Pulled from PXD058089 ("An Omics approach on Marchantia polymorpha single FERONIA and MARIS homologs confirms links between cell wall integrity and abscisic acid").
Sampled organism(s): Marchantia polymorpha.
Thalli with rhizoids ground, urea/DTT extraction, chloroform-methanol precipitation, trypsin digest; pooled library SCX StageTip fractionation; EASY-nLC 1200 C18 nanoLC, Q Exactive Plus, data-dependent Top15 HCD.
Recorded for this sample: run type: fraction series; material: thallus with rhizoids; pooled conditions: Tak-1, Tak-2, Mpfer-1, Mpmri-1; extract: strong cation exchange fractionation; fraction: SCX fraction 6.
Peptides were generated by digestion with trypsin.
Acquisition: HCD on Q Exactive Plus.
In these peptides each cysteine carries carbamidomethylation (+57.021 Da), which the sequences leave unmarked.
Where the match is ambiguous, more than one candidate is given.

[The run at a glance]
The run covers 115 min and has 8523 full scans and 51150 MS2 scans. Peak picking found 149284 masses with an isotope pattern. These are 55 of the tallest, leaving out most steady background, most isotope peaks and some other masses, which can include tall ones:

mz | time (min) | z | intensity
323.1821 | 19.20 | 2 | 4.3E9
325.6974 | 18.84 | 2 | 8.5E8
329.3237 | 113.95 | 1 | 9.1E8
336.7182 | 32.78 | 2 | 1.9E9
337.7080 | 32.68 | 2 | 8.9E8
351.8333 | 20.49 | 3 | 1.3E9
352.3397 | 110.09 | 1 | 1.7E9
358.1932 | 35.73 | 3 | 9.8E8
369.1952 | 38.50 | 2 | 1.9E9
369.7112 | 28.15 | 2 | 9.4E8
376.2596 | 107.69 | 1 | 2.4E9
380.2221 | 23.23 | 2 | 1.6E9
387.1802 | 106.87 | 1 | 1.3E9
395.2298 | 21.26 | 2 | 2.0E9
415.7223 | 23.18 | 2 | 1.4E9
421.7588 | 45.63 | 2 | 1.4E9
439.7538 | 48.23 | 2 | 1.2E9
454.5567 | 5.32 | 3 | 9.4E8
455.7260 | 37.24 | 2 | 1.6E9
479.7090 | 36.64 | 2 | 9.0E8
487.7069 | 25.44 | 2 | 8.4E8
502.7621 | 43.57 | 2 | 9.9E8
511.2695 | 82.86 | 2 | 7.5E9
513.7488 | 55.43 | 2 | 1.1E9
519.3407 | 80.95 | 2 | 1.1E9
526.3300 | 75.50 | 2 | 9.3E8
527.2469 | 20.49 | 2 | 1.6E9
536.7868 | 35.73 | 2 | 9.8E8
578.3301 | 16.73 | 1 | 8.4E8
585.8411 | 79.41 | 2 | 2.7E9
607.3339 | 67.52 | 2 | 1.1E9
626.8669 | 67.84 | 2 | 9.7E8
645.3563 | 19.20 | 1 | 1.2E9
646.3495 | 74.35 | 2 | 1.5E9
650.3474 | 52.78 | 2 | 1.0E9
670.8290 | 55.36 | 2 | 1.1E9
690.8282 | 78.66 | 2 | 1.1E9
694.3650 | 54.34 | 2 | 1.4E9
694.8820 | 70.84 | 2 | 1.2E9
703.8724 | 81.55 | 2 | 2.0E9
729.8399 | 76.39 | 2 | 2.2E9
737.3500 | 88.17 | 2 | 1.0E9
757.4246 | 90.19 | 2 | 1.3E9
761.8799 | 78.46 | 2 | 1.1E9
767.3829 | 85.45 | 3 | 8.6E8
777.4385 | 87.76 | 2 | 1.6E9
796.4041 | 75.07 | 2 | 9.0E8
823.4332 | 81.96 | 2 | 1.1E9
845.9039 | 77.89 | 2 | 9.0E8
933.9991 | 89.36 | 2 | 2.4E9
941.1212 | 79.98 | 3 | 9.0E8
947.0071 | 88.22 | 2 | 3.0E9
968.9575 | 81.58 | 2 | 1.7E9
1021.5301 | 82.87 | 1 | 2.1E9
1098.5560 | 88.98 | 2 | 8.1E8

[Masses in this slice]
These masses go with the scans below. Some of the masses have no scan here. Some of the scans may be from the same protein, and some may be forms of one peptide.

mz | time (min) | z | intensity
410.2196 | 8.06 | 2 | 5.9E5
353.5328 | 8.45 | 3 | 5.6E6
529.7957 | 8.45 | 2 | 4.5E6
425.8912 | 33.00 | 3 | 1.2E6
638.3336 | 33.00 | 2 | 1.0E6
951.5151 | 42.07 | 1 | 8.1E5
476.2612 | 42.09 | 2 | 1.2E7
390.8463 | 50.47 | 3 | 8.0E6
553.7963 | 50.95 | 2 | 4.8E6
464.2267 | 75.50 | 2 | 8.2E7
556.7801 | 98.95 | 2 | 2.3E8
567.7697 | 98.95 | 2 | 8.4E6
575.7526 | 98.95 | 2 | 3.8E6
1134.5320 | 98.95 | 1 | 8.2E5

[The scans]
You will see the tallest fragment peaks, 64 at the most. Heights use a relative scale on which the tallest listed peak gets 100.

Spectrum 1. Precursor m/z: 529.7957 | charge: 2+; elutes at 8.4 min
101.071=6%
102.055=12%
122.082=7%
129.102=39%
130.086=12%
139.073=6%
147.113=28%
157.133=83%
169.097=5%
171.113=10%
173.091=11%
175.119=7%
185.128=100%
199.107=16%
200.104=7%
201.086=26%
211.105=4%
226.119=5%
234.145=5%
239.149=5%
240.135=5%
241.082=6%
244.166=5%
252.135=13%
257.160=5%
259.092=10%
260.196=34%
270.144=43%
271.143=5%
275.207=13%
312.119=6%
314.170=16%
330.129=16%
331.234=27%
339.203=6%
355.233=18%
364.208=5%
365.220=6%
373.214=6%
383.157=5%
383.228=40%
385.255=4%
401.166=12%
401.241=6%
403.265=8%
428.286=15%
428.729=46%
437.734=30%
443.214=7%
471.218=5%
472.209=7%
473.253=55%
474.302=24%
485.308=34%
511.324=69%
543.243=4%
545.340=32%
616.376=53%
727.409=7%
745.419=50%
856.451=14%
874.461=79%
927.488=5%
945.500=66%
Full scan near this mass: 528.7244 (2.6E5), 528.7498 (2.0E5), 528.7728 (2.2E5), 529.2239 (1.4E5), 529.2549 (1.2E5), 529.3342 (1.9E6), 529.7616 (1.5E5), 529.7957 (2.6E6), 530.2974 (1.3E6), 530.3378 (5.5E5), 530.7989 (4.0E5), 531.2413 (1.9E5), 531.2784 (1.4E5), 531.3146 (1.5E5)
Match: IAEEAAAQKK (99%)
Peaks accounted for: 101.071 immonium Q, 102.055 immonium E, 129.102 y1-H2O, 130.086 y1-NH3, 147.113 y1, 157.133 a2, 173.091 internal AE-CO, 185.128 b2, 200.104 internal AQ, 201.086 internal AE, 241.082 internal EE-H2O, 257.160 internal QK, 259.092 internal EE, 275.207 y2, 312.119 internal AEE-H2O, 314.170 b3, 330.129 internal AEE, 364.208 y7-H2O++, 373.214 y7++, 385.255 y3-H2O, 401.166 internal AEEA, 403.265 y3, 428.729 y8-H2O++, 437.734 y8++, 443.214 b4, 473.253 y9++, 474.302 y4, 545.340 y5, 616.376 y6, 727.409 y7-H2O, 745.419 y7, 856.451 y8-H2O, 874.461 y8, 927.488 y9-H2O, 945.500 y9

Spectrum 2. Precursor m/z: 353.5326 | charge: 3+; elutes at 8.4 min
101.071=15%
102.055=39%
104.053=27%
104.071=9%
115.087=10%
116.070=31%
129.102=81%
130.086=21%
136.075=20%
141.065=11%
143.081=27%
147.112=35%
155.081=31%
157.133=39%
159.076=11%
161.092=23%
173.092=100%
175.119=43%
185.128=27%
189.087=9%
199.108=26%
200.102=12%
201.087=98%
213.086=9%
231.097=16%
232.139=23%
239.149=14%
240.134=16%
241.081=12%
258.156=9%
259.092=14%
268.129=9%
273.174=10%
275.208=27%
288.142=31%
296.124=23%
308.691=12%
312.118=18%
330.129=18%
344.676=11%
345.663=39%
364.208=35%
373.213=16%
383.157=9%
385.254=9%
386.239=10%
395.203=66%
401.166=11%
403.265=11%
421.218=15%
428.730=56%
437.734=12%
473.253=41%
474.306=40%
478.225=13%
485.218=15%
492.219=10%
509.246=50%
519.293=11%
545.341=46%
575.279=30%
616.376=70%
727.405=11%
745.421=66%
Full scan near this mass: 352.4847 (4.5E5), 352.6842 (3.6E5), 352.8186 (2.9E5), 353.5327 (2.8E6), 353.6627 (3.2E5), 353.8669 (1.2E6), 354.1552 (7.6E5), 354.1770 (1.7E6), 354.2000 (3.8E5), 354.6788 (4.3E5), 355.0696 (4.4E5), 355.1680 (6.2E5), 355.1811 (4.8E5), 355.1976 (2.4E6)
Same neutral mass as scan 1, in a different charge state and at about the same time. The peaks in common include that scan's y3, y4, y5, y6, y7, y7++, y8++ and y9++.
Match: IAEEAAAQKK (99%)
Peaks accounted for: 101.071 immonium Q, 102.055 immonium E, 129.102 y1-H2O, 130.086 y1-NH3, 147.112 y1, 157.133 a2, 185.128 b2, 273.174 y5++, 275.208 y2, 308.691 y6++, 312.118 internal AEE-H2O, 330.129 internal AEE, 364.208 y7-H2O++, 373.213 y7++, 385.254 y3-H2O, 386.239 y3-NH3, 401.166 internal AEEA, 403.265 y3, 428.730 y8-H2O++, 437.734 y8++, 473.253 y9++, 474.306 y4, 545.341 y5, 616.376 y6, 727.405 y7-H2O, 745.421 y7

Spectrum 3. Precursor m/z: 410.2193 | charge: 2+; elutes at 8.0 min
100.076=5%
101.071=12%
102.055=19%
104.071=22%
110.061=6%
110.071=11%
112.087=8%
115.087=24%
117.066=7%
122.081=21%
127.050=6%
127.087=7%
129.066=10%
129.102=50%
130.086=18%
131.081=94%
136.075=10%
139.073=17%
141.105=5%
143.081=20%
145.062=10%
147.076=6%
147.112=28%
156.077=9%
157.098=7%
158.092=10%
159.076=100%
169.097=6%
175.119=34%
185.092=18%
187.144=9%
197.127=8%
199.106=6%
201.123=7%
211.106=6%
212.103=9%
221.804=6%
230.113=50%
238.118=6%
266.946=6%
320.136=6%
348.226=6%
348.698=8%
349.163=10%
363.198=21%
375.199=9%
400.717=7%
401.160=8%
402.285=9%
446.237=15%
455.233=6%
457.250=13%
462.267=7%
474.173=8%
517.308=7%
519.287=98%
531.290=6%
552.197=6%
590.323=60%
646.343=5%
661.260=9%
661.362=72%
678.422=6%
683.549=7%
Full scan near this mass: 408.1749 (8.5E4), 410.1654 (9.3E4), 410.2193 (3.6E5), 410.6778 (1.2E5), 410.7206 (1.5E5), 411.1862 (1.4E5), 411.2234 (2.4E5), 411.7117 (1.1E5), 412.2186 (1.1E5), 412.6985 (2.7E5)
Match: SAAAGVTSR (99%)
Peaks accounted for: 101.071 internal AG-CO, 112.087 immonium R-NH3, 115.087 internal AA-CO, 129.066 internal AG, 129.102 internal GV-CO, 131.081 a2, 143.081 internal AA, 157.098 internal GV, 158.092 y1-NH3, 159.076 b2, 175.119 y1, 201.123 internal VT, 212.103 b3-H2O, 230.113 b3, 363.198 y3, 462.267 y4, 519.287 y5, 590.323 y6, 661.362 y7

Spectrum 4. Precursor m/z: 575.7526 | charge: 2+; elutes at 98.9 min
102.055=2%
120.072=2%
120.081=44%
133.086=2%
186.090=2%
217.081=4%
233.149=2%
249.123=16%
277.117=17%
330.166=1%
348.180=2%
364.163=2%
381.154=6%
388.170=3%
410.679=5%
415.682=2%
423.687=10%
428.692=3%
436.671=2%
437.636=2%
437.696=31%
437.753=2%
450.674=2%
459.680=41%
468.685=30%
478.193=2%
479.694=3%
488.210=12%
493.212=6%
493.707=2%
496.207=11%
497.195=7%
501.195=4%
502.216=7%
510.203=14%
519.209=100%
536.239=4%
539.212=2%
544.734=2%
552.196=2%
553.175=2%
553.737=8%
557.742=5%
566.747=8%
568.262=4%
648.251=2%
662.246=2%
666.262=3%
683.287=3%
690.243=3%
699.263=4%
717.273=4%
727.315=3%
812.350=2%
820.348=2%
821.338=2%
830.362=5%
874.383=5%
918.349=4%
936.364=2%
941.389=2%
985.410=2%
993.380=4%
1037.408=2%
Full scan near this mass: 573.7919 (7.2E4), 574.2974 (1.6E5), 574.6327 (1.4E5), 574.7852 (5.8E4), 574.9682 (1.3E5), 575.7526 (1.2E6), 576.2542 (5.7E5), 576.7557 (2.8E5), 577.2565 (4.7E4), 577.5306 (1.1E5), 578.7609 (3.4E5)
Match: FEFDIIDTL with a calcium ion in place of two protons (+37.947 Da); the site is not settled (75%)
Peaks accounted for: 102.055 immonium E, 120.081 immonium F, 233.149 y2, 249.123 a2, 277.117 b2, 330.166 y3-H2O, 566.747 precursor-H2O++, 662.246 a5, 690.243 b5, 727.315 y6, 874.383 y7, 918.349 b7, 985.410 y8-H2O

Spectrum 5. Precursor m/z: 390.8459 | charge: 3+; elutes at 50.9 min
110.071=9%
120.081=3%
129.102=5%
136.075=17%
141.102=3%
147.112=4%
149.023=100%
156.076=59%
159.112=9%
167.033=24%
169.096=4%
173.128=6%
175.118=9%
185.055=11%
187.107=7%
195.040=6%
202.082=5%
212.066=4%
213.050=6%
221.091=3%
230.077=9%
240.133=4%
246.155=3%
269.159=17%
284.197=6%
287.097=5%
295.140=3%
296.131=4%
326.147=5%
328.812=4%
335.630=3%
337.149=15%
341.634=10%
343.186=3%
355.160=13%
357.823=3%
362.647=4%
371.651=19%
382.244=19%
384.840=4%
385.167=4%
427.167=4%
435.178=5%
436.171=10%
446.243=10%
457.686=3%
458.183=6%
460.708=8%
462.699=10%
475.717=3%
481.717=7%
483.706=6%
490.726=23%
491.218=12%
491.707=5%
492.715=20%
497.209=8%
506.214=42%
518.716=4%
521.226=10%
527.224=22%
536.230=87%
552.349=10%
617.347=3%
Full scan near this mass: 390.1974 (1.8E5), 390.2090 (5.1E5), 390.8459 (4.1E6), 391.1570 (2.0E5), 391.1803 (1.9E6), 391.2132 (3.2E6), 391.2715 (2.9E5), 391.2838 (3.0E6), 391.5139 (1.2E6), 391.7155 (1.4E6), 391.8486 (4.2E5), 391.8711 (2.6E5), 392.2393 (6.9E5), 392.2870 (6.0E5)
Match: VSLEACVQAR + a calcium ion in place of two protons (+37.947 Da) (site open) (85%)
Peaks accounted for: 159.112 a2, 169.096 b2-H2O, 175.118 y1, 187.107 b2, 246.155 y2, 328.812 y8+++, 357.823 y9+++, 384.840 precursor-H2O+++, 385.167 precursor-NH3+++, 427.167 y7-H2O++, 436.171 y7++, 483.706 y8-H2O++, 492.715 y8++, 527.224 y9-H2O++, 536.230 y9++

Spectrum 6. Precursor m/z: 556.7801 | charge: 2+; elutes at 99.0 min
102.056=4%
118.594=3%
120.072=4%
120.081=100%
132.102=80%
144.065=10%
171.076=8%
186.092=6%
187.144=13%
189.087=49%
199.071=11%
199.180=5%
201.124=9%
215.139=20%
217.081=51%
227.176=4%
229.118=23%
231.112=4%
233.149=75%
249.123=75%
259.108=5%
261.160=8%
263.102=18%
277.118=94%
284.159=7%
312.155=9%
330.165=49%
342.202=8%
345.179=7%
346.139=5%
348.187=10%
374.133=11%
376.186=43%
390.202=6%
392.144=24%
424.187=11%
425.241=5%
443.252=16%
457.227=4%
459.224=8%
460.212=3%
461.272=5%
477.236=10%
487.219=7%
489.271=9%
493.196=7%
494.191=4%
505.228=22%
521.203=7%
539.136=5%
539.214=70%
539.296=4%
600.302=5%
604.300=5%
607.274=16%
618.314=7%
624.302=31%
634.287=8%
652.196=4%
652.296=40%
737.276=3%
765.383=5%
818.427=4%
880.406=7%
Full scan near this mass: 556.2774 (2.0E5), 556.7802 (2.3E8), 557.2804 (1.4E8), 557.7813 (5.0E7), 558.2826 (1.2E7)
Match: FEFDIIDTL (99%)
Peaks accounted for: 102.056 immonium E, 120.081 immonium F, 132.102 y1, 189.087 internal DT-CO, 199.071 internal DT-H2O, 199.180 internal II-CO, 201.124 internal DI-CO, 215.139 y2-H2O, 217.081 internal DT, 227.176 internal II, 229.118 internal DI, 233.149 y2, 249.123 a2, 259.108 b2-H2O, 263.102 internal FD, 277.118 b2, 330.165 y3-H2O, 342.202 internal DII, 374.133 internal EFD-H2O, 376.186 internal FDI, 392.144 internal EFD, 424.187 b3, 443.252 y4-H2O, 457.227 internal DIID, 489.271 internal FDII, 505.228 internal EFDI, 521.203 b4-H2O, 539.214 b4, 624.302 a5, 634.287 b5-H2O, 652.296 b5, 765.383 b6, 818.427 y7-H2O, 880.406 b7

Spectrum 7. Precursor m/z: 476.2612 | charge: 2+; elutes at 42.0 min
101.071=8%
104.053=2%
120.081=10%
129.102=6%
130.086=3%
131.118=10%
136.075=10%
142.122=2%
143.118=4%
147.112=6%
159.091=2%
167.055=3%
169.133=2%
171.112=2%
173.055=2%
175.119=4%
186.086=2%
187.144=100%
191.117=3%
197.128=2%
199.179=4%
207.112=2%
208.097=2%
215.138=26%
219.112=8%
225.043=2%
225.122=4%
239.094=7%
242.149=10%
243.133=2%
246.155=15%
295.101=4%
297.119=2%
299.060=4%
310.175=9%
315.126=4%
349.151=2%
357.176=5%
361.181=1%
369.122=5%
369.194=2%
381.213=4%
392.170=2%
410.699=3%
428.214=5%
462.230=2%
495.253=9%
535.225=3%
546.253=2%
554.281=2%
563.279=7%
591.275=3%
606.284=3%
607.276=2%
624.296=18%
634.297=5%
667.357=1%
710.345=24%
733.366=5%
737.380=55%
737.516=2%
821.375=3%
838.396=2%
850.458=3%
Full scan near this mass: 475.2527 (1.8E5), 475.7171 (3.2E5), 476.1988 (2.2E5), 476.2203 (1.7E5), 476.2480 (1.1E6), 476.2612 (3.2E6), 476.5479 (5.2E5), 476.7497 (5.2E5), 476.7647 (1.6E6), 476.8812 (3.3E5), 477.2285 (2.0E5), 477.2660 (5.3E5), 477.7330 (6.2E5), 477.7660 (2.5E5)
Match: TLIENAYK (99%)
Peaks accounted for: 129.102 y1-H2O, 130.086 y1-NH3, 136.075 immonium Y, 147.112 y1, 186.086 internal NA, 187.144 a2, 197.128 b2-H2O, 215.138 b2, 225.122 internal IE-H2O, 243.133 internal IE, 310.175 y2, 349.151 internal NAY, 357.176 internal IEN, 369.194 y6++, 381.213 y3, 428.214 internal IENA, 495.253 y4, 554.281 b5-NH3, 606.284 y5-H2O, 624.296 y5, 737.380 y6, 850.458 y7
Probable second peptide in the scan: LQFTTDAR (2+), giving 175.119 y1, 242.149 b2, 246.155 y2, 361.181 y3, 462.230 y4, 563.279 y5, 710.345 y6

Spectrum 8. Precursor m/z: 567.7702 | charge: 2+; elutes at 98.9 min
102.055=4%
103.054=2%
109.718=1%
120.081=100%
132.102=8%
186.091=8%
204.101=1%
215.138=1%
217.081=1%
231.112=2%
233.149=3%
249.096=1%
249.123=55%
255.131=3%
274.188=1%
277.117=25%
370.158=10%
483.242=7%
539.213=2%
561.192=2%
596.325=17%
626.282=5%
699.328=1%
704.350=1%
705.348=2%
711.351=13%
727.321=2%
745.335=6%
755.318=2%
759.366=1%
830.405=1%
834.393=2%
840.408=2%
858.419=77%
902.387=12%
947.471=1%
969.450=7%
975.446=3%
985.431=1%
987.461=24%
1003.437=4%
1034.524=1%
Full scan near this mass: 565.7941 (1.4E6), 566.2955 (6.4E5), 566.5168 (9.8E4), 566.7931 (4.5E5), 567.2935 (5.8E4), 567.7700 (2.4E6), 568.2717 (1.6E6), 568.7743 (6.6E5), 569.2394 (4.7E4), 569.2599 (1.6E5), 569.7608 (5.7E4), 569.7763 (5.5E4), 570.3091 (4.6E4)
Against scan 6, this peptide measures about 21.98 Da heavier. Recurring here: scan 6's b2, b4, y1 and y2. Shifted by that mass: scan 6's b7 to 902.387.
Match: FEFDIIDTL and a sodium ion in place of a proton (+21.982 Da), position not fixed by the fragments (90%)
Peaks accounted for: 102.055 immonium E, 120.081 immonium F, 132.102 y1, 215.138 y2-H2O, 233.149 y2, 249.123 a2, 277.117 b2, 370.158 y3, 483.242 y4, 539.213 b4, 596.325 y5, 711.351 y6, 840.408 y7-H2O, 858.419 y7, 902.387 b7, 969.450 y8-H2O, 975.446 a8, 985.431 b8-H2O, 987.461 y8, 1003.437 b8

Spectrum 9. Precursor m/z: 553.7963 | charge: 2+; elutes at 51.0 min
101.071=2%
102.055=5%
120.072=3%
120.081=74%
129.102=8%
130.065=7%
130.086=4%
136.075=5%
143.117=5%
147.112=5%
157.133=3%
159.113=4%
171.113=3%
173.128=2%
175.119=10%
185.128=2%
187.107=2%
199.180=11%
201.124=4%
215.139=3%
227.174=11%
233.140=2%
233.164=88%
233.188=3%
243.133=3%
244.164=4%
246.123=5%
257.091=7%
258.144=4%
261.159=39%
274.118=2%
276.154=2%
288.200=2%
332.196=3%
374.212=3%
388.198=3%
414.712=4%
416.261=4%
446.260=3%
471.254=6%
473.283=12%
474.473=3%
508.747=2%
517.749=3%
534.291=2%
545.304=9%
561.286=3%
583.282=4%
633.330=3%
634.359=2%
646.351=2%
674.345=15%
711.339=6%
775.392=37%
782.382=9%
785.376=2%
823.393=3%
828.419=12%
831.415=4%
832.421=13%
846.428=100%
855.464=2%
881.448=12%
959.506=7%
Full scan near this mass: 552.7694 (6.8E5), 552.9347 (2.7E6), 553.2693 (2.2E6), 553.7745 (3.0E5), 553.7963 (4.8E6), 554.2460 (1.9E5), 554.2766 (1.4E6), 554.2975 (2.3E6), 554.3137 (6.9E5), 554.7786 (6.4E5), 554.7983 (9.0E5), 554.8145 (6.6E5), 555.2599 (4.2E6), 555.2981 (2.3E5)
Match: FLATEEQIR (99%)
Peaks accounted for: 101.071 immonium Q, 102.055 immonium E, 120.081 immonium F, 157.133 internal LA-CO, 175.119 y1, 185.128 internal LA, 233.164 a2, 261.159 b2, 288.200 y2, 332.196 b3, 388.198 y6++, 414.712 y7-H2O++, 416.261 y3, 471.254 y8-H2O++, 545.304 y4, 674.345 y5, 775.392 y6, 828.419 y7-H2O, 846.428 y7, 959.506 y8
Probable second peptide in the scan: LIVAGASAYSR (2+), giving 227.174 b2, 583.282 y5, 711.339 y7, 782.382 y8, 881.448 y9

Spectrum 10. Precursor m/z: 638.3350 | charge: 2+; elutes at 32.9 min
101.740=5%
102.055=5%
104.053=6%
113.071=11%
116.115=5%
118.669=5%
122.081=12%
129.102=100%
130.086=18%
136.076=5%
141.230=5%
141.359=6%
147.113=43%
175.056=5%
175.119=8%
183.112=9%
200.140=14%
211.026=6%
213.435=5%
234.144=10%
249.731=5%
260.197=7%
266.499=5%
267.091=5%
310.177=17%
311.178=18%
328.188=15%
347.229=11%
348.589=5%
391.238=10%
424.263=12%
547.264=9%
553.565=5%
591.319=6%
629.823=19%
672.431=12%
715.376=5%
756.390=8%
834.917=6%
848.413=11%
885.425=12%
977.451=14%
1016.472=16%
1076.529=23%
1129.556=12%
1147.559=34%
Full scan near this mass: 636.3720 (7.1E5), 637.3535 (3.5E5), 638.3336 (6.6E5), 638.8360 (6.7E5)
Match: KAVEEQAEMLK (99%)
Peaks accounted for: 102.055 immonium E, 104.053 immonium M, 129.102 y1-H2O, 130.086 y1-NH3, 147.113 y1, 183.112 b2-NH3, 200.140 b2, 260.197 y2, 391.238 y3, 591.319 y5, 629.823 precursor-NH3++, 756.390 b7, 848.413 y7, 885.425 b8, 977.451 y8, 1016.472 b9, 1076.529 y9, 1129.556 b10, 1147.559 y10

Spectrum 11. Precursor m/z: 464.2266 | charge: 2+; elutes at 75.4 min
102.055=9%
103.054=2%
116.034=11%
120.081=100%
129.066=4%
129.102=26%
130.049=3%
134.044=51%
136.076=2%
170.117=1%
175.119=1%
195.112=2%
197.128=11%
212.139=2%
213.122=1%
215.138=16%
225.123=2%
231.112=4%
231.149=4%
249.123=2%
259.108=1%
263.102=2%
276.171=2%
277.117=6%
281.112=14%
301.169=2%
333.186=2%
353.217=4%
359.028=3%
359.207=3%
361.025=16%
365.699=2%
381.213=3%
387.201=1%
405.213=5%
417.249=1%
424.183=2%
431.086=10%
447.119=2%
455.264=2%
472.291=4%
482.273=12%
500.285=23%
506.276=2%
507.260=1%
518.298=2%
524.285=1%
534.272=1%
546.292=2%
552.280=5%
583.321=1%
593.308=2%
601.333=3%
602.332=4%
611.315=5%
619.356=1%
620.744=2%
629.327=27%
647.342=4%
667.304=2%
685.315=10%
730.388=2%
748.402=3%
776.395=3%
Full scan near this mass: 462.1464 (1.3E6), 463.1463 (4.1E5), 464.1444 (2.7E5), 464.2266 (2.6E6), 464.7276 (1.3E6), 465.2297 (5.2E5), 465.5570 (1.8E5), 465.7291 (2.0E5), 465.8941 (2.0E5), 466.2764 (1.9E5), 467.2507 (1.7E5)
Match: EIKFEFD (95%)
Peaks accounted for: 102.055 a1, 116.034 y1-H2O, 120.081 immonium F, 134.044 y1, 215.138 a2, 225.123 b2-H2O, 249.123 internal FE-CO, 259.108 internal FE-H2O, 263.102 y2-H2O, 276.171 internal KF, 277.117 internal FE, 281.112 y2, 353.217 b3-H2O, 387.201 internal KFE-H2O, 405.213 internal KFE, 424.183 internal FEF, 500.285 b4-H2O, 518.298 b4, 552.280 internal KFEF, 629.327 b5-H2O, 647.342 b5, 667.304 y5-H2O, 685.315 y5, 776.395 b6-H2O

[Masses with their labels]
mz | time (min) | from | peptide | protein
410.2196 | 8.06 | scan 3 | SAAAGVTSR | DnaJ homolog subfamily C member 2 (A0A176W0R4)
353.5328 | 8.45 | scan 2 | IAEEAAAQKK | DnaJ homolog subfamily C member 2 (A0A176W0R4)
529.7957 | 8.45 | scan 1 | IAEEAAAQKK | DnaJ homolog subfamily C member 2 (A0A176W0R4)
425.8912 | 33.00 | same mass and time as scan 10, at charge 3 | KAVEEQAEMLK | DnaJ homolog subfamily C member 2 (A0A176W0R4)
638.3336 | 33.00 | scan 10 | KAVEEQAEMLK | DnaJ homolog subfamily C member 2 (A0A176W0R4)
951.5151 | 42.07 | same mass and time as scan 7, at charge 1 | TLIENAYK | DnaJ homolog subfamily C member 2 (A0A176W0R4)
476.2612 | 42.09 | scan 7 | TLIENAYK | DnaJ homolog subfamily C member 2 (A0A176W0R4)
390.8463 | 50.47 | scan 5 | VSLEACVQAR, carrying a calcium ion in place of two protons (+37.947 Da) at an undetermined site | rbcL
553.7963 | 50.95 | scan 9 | FLATEEQIR | DnaJ homolog subfamily C member 2 (A0A176W0R4)
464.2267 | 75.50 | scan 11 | EIKFEFD | rbcL
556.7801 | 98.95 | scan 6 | FEFDIIDTL | rbcL
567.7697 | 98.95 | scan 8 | FEFDIIDTL with a sodium ion in place of a proton (+21.982 Da); the site is not settled | rbcL
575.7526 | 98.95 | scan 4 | FEFDIIDTL with a calcium ion in place of two protons (+37.947 Da) (unlocalised) (uncertain) | rbcL, if the peptide is right
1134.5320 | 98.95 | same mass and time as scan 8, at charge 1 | FEFDIIDTL plus a sodium ion in place of a proton (+21.982 Da), site not determined | rbcL

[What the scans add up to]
- Scans 1, 2, 3, 7, 9 and 10: 5 peptides of DnaJ homolog subfamily C member 2 (AXG93_641s1050, A0A176W0R4). These scans cover residues 169-177, 344-351, 403-412, 430-438 and 471-481 of its 775 residues.
- Scans 5, 6, 8 and 11: 3 peptides of Ribulose bisphosphate carboxylase large chain (rbcL, P06292). These scans cover residues 422-431 and 464-475 of its 475 residues. Scan 4 may belong here too.